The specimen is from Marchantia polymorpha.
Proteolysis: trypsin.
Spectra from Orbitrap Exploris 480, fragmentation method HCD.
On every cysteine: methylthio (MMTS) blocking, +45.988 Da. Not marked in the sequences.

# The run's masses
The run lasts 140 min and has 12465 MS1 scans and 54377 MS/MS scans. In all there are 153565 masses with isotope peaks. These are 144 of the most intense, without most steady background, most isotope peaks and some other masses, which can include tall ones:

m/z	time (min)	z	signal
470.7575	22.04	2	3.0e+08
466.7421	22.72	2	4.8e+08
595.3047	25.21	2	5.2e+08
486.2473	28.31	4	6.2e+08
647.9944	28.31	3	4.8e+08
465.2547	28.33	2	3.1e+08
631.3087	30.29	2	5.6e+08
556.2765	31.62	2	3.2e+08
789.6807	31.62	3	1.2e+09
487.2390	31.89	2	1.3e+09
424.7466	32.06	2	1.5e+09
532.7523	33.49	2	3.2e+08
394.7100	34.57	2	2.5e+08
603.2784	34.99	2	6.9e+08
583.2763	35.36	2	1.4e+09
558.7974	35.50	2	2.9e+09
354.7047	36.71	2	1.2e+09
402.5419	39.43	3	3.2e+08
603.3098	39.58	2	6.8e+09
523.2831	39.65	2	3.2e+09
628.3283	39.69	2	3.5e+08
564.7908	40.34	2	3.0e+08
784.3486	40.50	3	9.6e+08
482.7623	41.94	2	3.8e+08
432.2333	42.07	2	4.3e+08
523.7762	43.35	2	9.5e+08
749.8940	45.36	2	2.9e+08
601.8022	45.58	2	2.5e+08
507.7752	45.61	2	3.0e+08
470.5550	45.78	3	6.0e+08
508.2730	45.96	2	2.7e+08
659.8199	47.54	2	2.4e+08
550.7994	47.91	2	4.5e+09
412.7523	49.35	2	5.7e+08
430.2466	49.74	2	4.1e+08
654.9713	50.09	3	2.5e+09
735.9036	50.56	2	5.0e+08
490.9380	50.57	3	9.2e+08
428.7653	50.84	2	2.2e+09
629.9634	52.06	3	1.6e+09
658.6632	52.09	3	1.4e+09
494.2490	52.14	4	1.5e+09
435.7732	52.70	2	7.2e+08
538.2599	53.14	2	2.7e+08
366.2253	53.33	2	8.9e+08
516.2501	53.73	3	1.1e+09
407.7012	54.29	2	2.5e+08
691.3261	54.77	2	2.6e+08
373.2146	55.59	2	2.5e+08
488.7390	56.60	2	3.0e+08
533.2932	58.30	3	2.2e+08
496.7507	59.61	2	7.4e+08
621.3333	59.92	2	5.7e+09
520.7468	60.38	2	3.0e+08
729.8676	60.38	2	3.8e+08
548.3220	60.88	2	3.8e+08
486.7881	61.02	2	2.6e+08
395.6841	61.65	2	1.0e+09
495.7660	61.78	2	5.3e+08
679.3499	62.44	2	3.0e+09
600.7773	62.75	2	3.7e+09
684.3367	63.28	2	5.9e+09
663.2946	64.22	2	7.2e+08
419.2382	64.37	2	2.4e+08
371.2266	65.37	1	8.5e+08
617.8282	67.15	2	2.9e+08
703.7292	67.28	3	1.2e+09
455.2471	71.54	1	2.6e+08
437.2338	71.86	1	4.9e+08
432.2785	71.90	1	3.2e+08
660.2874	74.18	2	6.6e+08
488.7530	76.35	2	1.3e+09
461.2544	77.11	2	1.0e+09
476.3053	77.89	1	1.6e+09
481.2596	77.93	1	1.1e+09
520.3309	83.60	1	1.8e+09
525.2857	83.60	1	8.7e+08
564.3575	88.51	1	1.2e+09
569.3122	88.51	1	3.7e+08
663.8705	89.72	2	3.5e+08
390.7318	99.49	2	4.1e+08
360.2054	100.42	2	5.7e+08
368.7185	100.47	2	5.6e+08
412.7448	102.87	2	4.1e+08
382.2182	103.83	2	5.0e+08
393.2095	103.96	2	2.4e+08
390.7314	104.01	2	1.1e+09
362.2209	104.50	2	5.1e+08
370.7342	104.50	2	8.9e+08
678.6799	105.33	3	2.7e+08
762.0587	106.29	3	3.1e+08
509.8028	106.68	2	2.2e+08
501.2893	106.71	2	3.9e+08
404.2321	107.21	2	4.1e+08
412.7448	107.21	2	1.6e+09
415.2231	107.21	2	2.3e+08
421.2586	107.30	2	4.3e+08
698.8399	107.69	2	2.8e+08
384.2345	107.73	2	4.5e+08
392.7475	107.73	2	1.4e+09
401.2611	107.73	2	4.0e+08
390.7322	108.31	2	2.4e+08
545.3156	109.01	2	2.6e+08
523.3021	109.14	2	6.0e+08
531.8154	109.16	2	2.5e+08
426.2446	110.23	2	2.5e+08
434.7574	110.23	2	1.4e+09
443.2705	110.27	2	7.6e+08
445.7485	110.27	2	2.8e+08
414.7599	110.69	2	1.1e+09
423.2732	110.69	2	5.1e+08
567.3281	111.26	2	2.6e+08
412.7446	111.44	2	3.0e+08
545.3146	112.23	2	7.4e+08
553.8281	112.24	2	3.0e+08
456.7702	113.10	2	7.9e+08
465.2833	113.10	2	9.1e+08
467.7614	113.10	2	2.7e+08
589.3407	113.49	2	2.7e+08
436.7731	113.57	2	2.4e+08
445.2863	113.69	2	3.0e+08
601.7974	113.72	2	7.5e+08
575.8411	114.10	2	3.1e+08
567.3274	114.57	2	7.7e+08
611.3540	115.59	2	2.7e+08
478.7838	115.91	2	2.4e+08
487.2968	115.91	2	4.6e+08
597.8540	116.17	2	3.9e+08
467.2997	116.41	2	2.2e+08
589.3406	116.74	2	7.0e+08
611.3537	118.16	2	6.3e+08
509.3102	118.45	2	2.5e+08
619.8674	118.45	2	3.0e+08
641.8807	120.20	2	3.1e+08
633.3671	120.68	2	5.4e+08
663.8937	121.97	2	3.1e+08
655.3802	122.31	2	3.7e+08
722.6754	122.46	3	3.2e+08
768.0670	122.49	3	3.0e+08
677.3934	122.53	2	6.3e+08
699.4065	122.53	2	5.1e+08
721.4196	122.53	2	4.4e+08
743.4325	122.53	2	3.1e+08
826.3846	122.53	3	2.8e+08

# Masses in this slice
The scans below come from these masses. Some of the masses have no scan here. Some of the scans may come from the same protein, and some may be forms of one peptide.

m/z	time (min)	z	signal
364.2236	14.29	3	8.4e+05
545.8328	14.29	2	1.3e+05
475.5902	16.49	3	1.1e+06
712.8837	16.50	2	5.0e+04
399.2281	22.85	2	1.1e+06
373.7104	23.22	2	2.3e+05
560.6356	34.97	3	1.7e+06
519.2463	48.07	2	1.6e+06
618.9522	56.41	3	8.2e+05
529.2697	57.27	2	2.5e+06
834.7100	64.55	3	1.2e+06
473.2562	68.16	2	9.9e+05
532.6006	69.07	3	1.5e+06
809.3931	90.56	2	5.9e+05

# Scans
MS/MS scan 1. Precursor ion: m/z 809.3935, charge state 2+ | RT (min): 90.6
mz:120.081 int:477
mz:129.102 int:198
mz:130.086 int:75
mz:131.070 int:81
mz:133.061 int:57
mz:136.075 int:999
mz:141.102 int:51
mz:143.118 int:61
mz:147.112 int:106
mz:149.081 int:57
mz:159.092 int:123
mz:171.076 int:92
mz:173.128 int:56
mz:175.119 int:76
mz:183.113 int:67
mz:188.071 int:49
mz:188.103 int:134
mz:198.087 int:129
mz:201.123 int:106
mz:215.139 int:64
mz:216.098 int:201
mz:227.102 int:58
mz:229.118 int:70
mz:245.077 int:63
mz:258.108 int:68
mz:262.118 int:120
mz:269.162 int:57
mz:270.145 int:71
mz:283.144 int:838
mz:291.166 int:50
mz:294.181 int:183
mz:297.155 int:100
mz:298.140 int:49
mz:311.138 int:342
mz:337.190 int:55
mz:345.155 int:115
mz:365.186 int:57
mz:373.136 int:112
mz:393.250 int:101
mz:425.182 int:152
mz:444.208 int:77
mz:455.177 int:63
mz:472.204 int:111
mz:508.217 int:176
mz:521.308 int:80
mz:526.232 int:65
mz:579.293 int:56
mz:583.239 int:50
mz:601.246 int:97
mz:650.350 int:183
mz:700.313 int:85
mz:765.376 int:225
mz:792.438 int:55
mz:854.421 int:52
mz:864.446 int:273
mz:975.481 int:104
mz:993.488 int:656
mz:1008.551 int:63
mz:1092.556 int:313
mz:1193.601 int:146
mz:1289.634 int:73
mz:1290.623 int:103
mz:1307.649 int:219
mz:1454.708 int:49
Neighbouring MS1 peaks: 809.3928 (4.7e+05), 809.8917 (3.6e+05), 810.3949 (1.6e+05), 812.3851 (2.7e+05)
Peak annotations: y(1) (147.112), y(2) (294.181), y(3) (393.250), y(4) (521.308), y(5) (650.350), y(6) (765.376), y(7) (864.446), y(8) (993.488), y(9) (1092.556), y(10) (1193.601), y(11) (1307.649), y(12) (1454.708), b(2) (311.138), b(3) (425.182), b(4) (526.232), y(1)-H2O (129.102), y(1)-NH3 (130.086), y(8)-H2O (975.481), y(11)-H2O (1289.634), y(11)-NH3 (1290.623), b(4)-H2O (508.217), a(2) (283.144), TV-CO internal (173.128), TV-H2O internal (183.113), NT-CO internal (188.103), NT-H2O internal (198.087), TV internal (201.123), NT internal (216.098), VE internal (229.118), DE internal (245.077), EQ internal (258.108), FN internal (262.118), DEQ internal (373.136), NTVE internal (444.208), VDEQ internal (472.204), F immonium (120.081), Y immonium (136.075)
Top hit: YFNTVEVDEQVFK
Posterior probability: 0.99
Protein: DNA topoisomerase I (AXG93_1247s1150, A0A176WPS1)

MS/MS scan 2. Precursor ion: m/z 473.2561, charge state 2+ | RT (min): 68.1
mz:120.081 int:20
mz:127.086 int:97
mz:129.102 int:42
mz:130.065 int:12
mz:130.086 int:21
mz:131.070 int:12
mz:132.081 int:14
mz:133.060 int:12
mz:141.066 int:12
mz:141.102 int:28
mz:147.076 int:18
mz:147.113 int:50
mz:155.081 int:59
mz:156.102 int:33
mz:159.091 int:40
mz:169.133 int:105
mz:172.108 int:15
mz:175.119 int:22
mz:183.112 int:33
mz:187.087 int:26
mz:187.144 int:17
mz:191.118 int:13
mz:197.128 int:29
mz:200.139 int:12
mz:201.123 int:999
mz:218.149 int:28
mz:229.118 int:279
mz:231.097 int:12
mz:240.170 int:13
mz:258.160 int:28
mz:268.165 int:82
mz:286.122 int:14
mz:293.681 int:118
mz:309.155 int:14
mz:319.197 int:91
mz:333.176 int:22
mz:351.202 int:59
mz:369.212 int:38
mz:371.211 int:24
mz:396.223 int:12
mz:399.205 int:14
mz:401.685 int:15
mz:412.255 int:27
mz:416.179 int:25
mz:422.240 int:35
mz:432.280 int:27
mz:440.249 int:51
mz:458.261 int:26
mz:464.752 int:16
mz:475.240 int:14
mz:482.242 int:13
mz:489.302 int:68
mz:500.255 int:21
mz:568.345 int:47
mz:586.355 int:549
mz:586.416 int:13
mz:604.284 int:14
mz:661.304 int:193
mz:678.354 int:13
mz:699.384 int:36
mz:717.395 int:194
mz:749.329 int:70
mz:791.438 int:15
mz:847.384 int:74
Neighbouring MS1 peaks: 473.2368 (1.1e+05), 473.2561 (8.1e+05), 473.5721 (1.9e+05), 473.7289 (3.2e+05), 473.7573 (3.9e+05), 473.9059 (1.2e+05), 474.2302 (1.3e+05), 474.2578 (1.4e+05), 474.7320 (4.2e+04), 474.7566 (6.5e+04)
Peak annotations: y(1) (147.113), y(2) (218.149), y(3) (319.197), y(4) (432.280), y(5) (489.302), y(6) (586.355), y(6)(2+) (293.681), y(7) (717.395), b(2) (229.118), y(1)-H2O (129.102), y(1)-NH3 (130.086), y(2)-H2O (200.139), y(6)-H2O (568.345), y(7)-H2O (699.384), a(2) (201.123), PG-CO internal (127.086), PG internal (155.081), PGL internal (268.165), MPG internal (286.122), PGLT internal (369.212), IMPG internal (399.205), PGLTA internal (440.249)
Top hit: DIMPGLTAK
Posterior probability: 0.99
Protein: DNA topoisomerase I (AXG93_1247s1150, A0A176WPS1)

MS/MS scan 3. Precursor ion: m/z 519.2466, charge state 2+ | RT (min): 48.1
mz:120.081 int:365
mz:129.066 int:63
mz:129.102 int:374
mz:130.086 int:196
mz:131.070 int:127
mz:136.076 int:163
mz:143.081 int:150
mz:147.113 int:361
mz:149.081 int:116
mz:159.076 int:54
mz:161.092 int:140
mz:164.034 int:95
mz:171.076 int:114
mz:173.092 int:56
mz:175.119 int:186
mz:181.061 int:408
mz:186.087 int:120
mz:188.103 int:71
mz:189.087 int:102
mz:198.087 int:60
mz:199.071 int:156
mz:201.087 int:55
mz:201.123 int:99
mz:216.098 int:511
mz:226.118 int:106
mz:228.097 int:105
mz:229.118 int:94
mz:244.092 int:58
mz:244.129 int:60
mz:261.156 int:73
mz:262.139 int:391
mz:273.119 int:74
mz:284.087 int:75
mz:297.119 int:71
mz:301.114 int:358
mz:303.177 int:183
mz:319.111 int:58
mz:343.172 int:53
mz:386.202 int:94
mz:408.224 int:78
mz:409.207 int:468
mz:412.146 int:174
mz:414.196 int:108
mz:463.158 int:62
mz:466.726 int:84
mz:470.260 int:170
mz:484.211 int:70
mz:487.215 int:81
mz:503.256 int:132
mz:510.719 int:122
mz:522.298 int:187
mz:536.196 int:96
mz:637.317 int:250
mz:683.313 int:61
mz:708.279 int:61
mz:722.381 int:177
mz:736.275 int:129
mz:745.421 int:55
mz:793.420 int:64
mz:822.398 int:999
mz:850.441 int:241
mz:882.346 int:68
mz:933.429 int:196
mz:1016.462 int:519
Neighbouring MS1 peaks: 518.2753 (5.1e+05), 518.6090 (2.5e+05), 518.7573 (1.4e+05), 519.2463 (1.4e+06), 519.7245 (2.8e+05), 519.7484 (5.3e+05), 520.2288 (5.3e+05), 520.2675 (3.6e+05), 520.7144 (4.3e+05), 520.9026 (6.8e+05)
Peak annotations: y(1) (147.113), y(2) (262.139), y(3) (409.207), y(5) (637.317), y(7) (822.398), b(2) (216.098), b(3) (273.119), y(1)-H2O (129.102), y(1)-NH3 (130.086), y(2)-H2O (244.129), y(8)-NH3 (933.429), y(8)-H2O(2+) (466.726), b(2)-H2O (198.087), b(2)-NH3 (199.071), a(2) (188.103), QG internal (186.087), DL-CO internal (201.123), DL internal (229.118), QD internal (244.092), GQD internal (301.114), GQDL internal (414.196), F immonium (120.081)
Top hit: SQGQDLFDK
Posterior probability: 0.99
Protein: DNA topoisomerase I (AXG93_1247s1150, A0A176WPS1)

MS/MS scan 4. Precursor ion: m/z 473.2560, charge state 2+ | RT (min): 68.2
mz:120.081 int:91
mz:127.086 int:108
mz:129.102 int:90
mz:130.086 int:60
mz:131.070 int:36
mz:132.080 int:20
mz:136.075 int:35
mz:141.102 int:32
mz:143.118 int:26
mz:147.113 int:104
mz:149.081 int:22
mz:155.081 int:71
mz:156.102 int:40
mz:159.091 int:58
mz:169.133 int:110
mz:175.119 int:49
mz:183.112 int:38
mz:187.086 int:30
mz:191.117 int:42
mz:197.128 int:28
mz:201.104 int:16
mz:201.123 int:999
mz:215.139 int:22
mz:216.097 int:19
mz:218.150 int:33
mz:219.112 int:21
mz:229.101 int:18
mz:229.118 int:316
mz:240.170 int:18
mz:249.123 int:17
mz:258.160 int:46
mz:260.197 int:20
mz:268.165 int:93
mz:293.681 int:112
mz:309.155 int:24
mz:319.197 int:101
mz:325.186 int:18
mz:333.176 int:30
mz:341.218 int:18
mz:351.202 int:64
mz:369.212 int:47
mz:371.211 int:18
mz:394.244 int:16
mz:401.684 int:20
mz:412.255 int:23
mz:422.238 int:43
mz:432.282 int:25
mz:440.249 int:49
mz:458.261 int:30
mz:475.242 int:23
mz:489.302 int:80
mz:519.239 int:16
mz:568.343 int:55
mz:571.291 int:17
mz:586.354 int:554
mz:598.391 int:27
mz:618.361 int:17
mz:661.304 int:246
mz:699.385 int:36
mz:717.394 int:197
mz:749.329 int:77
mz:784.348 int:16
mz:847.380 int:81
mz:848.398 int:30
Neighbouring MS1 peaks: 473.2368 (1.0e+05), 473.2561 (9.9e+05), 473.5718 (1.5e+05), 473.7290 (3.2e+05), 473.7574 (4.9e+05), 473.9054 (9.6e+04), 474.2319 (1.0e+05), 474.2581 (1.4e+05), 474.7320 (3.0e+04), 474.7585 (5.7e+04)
The same precursor as scan 2 and at about the same time. The peaks in common include that scan's y(1), y(2), y(3), y(4), y(5), y(6), y(6)(2+) and y(7).
Peak annotations: y(1) (147.113), y(2) (218.150), y(3) (319.197), y(4) (432.282), y(5) (489.302), y(6) (586.354), y(6)(2+) (293.681), y(7) (717.394), b(2) (229.118), y(1)-H2O (129.102), y(1)-NH3 (130.086), y(6)-H2O (568.343), y(7)-H2O (699.385), a(2) (201.123), PG-CO internal (127.086), PG internal (155.081), LT-H2O internal (197.128), MP-CO internal (201.104), LT internal (215.139), MP internal (229.101), PGL internal (268.165), PGLT internal (369.212), PGLTA internal (440.249)
Top hit: DIMPGLTAK
Posterior probability: 0.99
Protein: DNA topoisomerase I (AXG93_1247s1150, A0A176WPS1)

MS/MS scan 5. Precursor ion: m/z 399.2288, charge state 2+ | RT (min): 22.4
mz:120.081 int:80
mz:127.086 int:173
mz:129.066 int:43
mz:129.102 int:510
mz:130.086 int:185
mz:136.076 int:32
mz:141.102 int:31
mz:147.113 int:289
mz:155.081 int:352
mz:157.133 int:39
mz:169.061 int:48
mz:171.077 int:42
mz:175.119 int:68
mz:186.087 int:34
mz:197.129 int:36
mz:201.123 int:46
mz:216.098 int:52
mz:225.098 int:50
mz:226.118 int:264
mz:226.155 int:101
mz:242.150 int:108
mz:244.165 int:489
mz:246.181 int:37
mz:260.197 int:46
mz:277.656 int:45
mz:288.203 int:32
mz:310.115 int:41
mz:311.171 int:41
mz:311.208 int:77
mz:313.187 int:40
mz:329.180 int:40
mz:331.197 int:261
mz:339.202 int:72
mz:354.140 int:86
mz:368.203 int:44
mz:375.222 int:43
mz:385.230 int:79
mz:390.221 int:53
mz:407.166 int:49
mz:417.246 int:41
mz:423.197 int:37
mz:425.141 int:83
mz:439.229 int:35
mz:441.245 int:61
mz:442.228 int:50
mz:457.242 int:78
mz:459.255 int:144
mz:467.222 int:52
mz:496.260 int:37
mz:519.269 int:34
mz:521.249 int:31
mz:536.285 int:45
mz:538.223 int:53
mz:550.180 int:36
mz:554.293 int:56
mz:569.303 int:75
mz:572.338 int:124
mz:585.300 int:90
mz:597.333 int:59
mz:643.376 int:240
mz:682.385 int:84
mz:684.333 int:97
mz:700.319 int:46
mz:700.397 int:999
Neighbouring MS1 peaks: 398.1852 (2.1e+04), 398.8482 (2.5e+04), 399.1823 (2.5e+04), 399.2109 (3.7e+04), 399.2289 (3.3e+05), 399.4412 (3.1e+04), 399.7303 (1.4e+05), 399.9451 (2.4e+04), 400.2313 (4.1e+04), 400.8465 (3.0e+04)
Peak annotations: y(1) (147.113), y(2) (244.165), y(3) (331.197), y(4) (459.255), y(5) (572.338), y(6) (643.376), y(7) (700.397), b(2) (155.081), b(3) (226.118), b(4) (339.202), b(6) (554.293), y(1)-H2O (129.102), y(1)-NH3 (130.086), y(2)-H2O (226.155), y(3)-H2O (313.187), y(4)-H2O (441.245), y(4)-NH3 (442.228), y(7)-H2O (682.385), b(6)-H2O (536.285), a(2) (127.086), a(4) (311.208), precursor-H2O(2+) (390.221), GA internal (129.066), QS internal (216.098), IQ internal (242.150), IQS-H2O internal (311.171), IQS internal (329.180)
Top hit: PGAIQSPK
Posterior probability: 0.99
Protein: DNA topoisomerase I (AXG93_1247s1150, A0A176WPS1)

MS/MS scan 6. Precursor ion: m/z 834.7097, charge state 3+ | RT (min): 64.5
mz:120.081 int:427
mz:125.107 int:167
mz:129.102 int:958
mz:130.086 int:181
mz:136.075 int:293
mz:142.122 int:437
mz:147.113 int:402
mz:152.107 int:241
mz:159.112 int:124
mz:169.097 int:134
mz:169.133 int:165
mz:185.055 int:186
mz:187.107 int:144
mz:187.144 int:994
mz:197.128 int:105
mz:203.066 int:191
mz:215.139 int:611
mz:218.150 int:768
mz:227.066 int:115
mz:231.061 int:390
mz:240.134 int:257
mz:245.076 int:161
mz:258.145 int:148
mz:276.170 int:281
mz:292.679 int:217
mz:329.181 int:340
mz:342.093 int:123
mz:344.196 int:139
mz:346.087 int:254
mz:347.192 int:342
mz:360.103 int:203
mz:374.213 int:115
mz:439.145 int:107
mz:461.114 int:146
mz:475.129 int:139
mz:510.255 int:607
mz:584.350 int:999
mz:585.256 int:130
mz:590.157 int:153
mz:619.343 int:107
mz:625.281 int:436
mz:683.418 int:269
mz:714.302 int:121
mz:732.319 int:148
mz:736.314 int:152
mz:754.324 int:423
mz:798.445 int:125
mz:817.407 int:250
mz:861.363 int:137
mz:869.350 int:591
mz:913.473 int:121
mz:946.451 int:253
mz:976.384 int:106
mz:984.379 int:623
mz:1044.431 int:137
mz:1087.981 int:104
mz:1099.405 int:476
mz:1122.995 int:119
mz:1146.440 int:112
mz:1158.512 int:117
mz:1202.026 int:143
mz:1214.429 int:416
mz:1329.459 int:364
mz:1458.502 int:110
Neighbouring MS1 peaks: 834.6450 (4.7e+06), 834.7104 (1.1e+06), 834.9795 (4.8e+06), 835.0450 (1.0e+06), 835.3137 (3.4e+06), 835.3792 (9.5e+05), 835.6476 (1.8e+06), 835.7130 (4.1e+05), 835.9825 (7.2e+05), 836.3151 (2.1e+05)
Peak annotations: y(3) (374.213), y(5) (584.350), y(5)(2+) (292.679), y(6) (683.418), y(7) (798.445), y(8) (913.473), y(20)(2+) (1122.995), y(21)(2+) (1158.512), y(22)(2+) (1202.026), b(2) (187.107), b(3) (258.145), b(4) (329.181), b(2)-H2O (169.097), b(3)-H2O (240.134), a(2) (159.112)
Top hit: VSAATADRDLDDEDDDDVPLAQR
Posterior probability: 0.90
Protein: DNA topoisomerase I (AXG93_1247s1150, A0A176WPS1)

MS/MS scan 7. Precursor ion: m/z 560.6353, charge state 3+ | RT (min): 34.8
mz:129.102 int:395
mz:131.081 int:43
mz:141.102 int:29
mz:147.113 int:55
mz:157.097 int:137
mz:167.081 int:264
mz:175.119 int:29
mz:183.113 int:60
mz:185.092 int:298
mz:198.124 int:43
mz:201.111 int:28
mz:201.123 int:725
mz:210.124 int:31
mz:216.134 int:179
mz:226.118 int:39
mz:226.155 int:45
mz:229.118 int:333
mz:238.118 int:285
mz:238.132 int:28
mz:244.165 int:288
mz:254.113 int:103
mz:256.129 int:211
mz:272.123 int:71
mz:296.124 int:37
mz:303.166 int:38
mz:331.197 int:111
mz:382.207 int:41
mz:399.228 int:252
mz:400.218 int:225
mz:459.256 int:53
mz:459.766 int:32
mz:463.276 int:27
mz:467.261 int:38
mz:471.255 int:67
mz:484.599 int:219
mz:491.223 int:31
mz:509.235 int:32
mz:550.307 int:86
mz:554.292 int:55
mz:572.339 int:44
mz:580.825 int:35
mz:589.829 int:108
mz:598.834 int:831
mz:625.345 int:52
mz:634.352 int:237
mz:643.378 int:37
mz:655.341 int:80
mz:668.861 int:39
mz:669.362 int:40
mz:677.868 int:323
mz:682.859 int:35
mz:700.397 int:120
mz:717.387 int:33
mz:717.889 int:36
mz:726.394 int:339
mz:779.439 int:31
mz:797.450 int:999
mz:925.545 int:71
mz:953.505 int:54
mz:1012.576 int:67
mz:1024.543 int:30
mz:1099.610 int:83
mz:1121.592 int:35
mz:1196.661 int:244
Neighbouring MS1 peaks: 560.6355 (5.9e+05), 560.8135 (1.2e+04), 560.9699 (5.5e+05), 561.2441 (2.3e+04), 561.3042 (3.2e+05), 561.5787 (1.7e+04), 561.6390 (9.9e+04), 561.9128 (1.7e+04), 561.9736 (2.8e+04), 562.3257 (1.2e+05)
Relative to scan 5, the neutral mass is about 882.44 Da heavier. The peaks in common include scan 5's y(1), y(2), y(3), y(4), y(5), y(6) and y(7).
Peak annotations: y(1) (147.113), y(2) (244.165), y(3) (331.197), y(4) (459.256), y(5) (572.339), y(6) (643.378), y(7) (700.397), y(8) (797.450), y(8)(2+) (399.228), y(9) (925.545), y(9)(2+) (463.276), y(10) (1012.576), y(11) (1099.610), y(11)(2+) (550.307), y(12) (1196.661), y(12)(2+) (598.834), y(13)(2+) (634.352), y(14)(2+) (677.868), y(15)(2+) (726.394), y(15)(3+) (484.599), b(2) (229.118), y(1)-H2O (129.102), y(2)-H2O (226.155), y(3)-H2O(2+) (157.097), y(8)-H2O (779.439), y(12)-H2O(2+) (589.829), y(13)-H2O(2+) (625.345), y(14)-H2O(2+) (668.861), y(15)-H2O(2+) (717.387), a(2) (201.123), PS-H2O internal (167.081), PS internal (185.092), SK-H2O internal (198.124), SK internal (216.134), PGA internal (226.118), PSA-H2O internal (238.118), PSS-H2O internal (254.113), PSA internal (256.129), PSS internal (272.123), SSK internal (303.166), PSSK internal (400.218), PGAIQ internal (467.261), PSSKPG internal (554.292), y(14)-H2O(2+) iso1 (669.362), y(15)-H2O(2+) iso1 (717.889)
Top hit: VEPSAPSSKPGAIQSPK
Posterior probability: 0.99
Protein: DNA topoisomerase I (AXG93_1247s1150, A0A176WPS1)

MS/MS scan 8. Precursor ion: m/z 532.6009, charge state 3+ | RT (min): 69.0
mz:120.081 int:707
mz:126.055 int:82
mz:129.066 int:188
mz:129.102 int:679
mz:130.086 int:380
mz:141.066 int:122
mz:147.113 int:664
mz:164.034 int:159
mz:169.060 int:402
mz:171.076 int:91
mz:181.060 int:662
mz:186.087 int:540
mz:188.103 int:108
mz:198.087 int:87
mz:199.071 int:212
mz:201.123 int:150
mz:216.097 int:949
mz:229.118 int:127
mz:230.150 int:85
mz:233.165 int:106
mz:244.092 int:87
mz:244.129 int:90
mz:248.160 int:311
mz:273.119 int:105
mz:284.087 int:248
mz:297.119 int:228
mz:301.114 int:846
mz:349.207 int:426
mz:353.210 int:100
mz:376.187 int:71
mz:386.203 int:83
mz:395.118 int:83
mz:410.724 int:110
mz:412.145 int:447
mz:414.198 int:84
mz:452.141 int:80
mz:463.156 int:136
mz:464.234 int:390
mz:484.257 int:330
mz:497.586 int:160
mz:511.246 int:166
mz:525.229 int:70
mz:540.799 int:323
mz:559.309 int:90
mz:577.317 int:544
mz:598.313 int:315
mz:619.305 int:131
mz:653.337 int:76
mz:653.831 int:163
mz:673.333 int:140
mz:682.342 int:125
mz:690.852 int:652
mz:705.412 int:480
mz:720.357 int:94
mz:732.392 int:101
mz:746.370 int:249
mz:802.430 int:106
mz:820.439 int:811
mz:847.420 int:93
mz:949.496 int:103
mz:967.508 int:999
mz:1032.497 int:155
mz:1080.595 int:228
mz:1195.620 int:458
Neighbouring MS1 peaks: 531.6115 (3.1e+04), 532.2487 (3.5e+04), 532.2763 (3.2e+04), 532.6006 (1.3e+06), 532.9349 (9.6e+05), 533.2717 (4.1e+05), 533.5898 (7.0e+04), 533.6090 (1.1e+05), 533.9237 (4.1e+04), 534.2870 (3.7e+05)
Relative to scan 3, the neutral mass is about 558.30 Da heavier. Recurring here: scan 3's b(2), b(3) and y(1). Shifted by that mass: that scan's y(2) to 820.439 (y(7) here), y(3) to 967.508 (y(8) here), y(5) to 1195.620 (y(10) here).
Peak annotations: y(1) (147.113), y(2) (248.160), y(3) (349.207), y(4) (464.234), y(5) (577.317), y(6) (705.412), y(6)(2+) (353.210), y(7) (820.439), y(7)(2+) (410.724), y(8) (967.508), y(8)(2+) (484.257), y(9) (1080.595), y(9)(2+) (540.799), y(10) (1195.620), y(10)(2+) (598.313), y(12)(2+) (690.852), b(2) (216.097), b(3) (273.119), y(1)-H2O (129.102), y(1)-NH3 (130.086), y(2)-H2O (230.150), y(5)-H2O (559.309), y(7)-H2O (802.430), y(8)-H2O (949.496), y(11)-H2O(2+) (653.337), y(11)-NH3(2+) (653.831), y(12)-NH3(2+) (682.342), y(13)-NH3(2+) (746.370), b(2)-H2O (198.087), b(2)-NH3 (199.071), a(2) (188.103), QG internal (186.087), DL-CO internal (201.123), DL internal (229.118), QD internal (244.092), DK internal (244.129), GQD internal (301.114), DLF internal (376.187), GQDL internal (414.198), F immonium (120.081)
Top hit: SQGQDLFDKLDTTK
Posterior probability: 0.99
Protein: DNA topoisomerase I (AXG93_1247s1150, A0A176WPS1)

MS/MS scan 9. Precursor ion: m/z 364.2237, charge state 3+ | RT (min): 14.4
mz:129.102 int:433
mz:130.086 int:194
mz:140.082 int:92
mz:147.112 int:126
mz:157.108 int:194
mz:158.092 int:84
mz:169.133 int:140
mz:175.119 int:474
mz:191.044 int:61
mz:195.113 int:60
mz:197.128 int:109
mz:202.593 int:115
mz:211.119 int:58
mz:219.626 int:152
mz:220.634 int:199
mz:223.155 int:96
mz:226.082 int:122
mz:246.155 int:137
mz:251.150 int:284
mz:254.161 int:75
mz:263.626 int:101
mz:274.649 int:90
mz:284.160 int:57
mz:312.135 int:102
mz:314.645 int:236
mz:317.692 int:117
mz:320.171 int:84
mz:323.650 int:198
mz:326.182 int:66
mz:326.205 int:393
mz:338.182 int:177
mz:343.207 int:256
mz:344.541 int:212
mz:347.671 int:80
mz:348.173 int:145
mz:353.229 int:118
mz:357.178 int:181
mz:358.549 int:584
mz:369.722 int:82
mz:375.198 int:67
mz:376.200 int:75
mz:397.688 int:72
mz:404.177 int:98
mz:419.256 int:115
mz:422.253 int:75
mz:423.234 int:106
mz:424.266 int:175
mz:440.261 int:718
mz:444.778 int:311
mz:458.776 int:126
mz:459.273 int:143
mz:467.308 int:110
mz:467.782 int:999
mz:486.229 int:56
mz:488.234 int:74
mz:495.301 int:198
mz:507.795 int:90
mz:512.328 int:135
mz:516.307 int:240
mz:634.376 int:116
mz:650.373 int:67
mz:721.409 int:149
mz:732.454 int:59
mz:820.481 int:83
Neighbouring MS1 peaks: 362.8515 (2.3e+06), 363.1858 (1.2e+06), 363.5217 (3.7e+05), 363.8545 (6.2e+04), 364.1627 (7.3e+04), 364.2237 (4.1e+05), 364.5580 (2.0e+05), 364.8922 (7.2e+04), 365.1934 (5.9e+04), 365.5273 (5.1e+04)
Peak annotations: y(1) (175.119), y(2) (246.155), y(3) (343.207), y(4) (440.261), y(4)(2+) (220.634), y(7)(2+) (369.722), y(8)(2+) (419.256), y(9)(2+) (467.782), b(2) (254.161), b(3) (353.229), b(4) (424.266), b(5) (495.301), b(6)(2+) (326.205), b(9)(2+) (458.776), y(1)-H2O (157.108), y(1)-NH3 (158.092), y(3)-NH3 (326.182), y(4)-H2O (422.253), y(4)-NH3 (423.234), y(6)-NH3 (650.373), y(7)-NH3 (721.409), y(8)-NH3 (820.481), y(9)-NH3(2+) (459.273), b(6)-NH3 (634.376), b(6)-NH3(2+) (317.692), a(5) (467.308), precursor-NH3(3+) (358.549), PV-CO internal (169.133), PP internal (195.113), PV internal (197.128)
Top hit: RPVAARPPAR
Posterior probability: 0.99
Protein: DNA topoisomerase I (AXG93_1247s1150, A0A176WPS1)

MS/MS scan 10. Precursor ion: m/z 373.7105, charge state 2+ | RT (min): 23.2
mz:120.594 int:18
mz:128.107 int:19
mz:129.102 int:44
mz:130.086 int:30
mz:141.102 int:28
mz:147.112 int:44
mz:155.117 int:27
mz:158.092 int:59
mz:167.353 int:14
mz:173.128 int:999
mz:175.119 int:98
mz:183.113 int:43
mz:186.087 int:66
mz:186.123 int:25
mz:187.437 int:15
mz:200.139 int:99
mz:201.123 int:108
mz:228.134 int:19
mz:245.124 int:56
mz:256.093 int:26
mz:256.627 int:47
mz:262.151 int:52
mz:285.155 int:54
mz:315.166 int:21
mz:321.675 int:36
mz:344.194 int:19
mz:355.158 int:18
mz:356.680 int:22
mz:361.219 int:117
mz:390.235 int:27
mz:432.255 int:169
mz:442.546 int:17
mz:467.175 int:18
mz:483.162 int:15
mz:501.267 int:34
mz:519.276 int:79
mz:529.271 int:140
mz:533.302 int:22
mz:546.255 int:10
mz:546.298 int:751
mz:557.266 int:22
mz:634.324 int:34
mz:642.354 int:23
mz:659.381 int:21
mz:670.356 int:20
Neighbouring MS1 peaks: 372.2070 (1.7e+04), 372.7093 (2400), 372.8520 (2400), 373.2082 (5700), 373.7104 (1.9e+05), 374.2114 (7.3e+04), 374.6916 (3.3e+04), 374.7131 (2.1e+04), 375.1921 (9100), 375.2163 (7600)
Peak annotations: y(1) (175.119), y(2) (262.151), y(3) (361.219), y(4) (432.255), y(5) (546.298), y(6) (659.381), b(2) (201.123), b(3) (315.166), y(1)-NH3 (158.092), y(2)-NH3 (245.124), y(3)-NH3 (344.194), y(5)-NH3 (529.271), y(6)-NH3 (642.354), b(2)-H2O (183.113), a(2) (173.128), NA internal (186.087), LN-CO internal (200.139), LN internal (228.134), NAV internal (285.155)
Top hit: SLNAVSR
Posterior probability: 0.99
Protein: DNA topoisomerase I (AXG93_1247s1150, A0A176WPS1)

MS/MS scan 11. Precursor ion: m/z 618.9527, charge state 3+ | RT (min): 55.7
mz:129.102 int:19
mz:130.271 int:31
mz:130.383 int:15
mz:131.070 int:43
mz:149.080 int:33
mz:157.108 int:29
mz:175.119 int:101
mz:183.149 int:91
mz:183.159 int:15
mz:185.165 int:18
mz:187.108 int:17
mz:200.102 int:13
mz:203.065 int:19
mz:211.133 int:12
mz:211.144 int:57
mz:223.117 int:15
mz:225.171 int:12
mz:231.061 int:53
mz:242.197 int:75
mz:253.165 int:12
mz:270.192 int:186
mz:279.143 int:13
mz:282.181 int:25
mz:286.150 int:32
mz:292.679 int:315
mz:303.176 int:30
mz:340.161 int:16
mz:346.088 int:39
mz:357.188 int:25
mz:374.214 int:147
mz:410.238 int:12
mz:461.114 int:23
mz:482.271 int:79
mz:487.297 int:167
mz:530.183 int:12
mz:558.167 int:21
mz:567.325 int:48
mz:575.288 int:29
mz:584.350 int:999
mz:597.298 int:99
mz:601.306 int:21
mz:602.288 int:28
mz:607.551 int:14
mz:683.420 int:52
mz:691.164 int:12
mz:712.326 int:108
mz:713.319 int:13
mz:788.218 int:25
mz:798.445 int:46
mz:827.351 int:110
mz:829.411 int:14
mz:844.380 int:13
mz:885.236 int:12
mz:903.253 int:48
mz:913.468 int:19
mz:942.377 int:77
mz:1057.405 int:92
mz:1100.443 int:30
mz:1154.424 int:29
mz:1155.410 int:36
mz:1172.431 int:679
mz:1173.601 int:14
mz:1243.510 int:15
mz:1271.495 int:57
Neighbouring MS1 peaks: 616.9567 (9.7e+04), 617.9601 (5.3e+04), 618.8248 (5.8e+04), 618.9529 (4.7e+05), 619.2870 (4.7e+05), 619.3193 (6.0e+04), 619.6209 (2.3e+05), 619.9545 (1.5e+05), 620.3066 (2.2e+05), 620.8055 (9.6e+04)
Peak annotations: y(1) (175.119), y(2) (303.176), y(3) (374.214), y(4) (487.297), y(5) (584.350), y(5)(2+) (292.679), y(6) (683.420), y(7) (798.445), y(8) (913.468), b(2) (270.192), b(4) (482.271), b(5) (597.298), b(6) (712.326), b(7) (827.351), b(8) (942.377), b(9) (1057.405), b(10) (1172.431), b(11) (1271.495), y(1)-H2O (157.108), y(2)-NH3 (286.150), y(3)-NH3 (357.188), y(5)-NH3 (567.325), b(2)-NH3 (253.165), b(10)-H2O (1154.424), b(10)-NH3 (1155.410), a(2) (242.197), a(11) (1243.510), IP-CO internal (183.149), AQ internal (200.102), DD-CO internal (203.065), IP internal (211.144), DD internal (231.061), PLA internal (282.181), DDD internal (346.088), PLAQ internal (410.238), DDDD internal (461.114), PDDDD internal (558.167)
Top hit: RIPDDDDDDDVPLAQR
Posterior probability: 0.99
Protein: DNA topoisomerase I (AXG93_1247s1150, A0A176WPS1)

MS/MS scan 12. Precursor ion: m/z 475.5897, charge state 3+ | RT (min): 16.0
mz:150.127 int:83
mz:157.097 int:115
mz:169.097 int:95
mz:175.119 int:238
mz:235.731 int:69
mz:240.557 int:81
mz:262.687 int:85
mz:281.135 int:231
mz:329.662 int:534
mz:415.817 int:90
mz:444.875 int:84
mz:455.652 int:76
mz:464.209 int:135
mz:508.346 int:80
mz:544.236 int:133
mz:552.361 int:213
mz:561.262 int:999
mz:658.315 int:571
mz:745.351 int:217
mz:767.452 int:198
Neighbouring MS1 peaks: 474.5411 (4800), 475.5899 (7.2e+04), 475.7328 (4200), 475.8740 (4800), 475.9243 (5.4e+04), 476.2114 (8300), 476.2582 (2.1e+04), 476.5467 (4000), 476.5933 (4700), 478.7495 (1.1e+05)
Peak annotations: y(1) (175.119), y(4) (464.209), y(5) (561.262), y(5)(2+) (281.135), y(6) (658.315), y(6)(2+) (329.662), y(7) (745.351), b(5) (552.361), b(7) (767.452), y(5)-NH3 (544.236), PA internal (169.097)
Top hit: KRPAVQSPPSSDR
Posterior probability: 0.99
Protein: DNA topoisomerase I (AXG93_1247s1150, A0A176WPS1)

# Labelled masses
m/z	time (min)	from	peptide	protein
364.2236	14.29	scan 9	RPVAARPPAR	DNA topoisomerase I (A0A176WPS1)
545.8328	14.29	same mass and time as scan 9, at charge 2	RPVAARPPAR	DNA topoisomerase I (A0A176WPS1)
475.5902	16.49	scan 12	KRPAVQSPPSSDR	DNA topoisomerase I (A0A176WPS1)
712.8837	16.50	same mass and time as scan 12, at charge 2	KRPAVQSPPSSDR	DNA topoisomerase I (A0A176WPS1)
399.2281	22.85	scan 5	PGAIQSPK	DNA topoisomerase I (A0A176WPS1)
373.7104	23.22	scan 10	SLNAVSR	DNA topoisomerase I (A0A176WPS1)
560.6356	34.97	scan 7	VEPSAPSSKPGAIQSPK	DNA topoisomerase I (A0A176WPS1)
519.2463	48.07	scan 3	SQGQDLFDK	DNA topoisomerase I (A0A176WPS1)
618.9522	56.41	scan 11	RIPDDDDDDDVPLAQR	DNA topoisomerase I (A0A176WPS1)
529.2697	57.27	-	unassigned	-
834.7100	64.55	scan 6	VSAATADRDLDDEDDDDVPLAQR	DNA topoisomerase I (A0A176WPS1)
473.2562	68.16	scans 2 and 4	DIMPGLTAK	DNA topoisomerase I (A0A176WPS1)
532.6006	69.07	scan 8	SQGQDLFDKLDTTK	DNA topoisomerase I (A0A176WPS1)
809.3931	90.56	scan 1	YFNTVEVDEQVFK	DNA topoisomerase I (A0A176WPS1)

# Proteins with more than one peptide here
- Scans 1, 2, 3, 4, 5, 6, 7, 8, 9, 10, 11 and 12: 11 peptides of DNA topoisomerase I (AXG93_1247s1150, A0A176WPS1). These scans cover residues 242-251, 275-281, 297-309, 317-333, 358-373, 387-409, 792-804, 814-827 and 834-842 of its 1020 residues.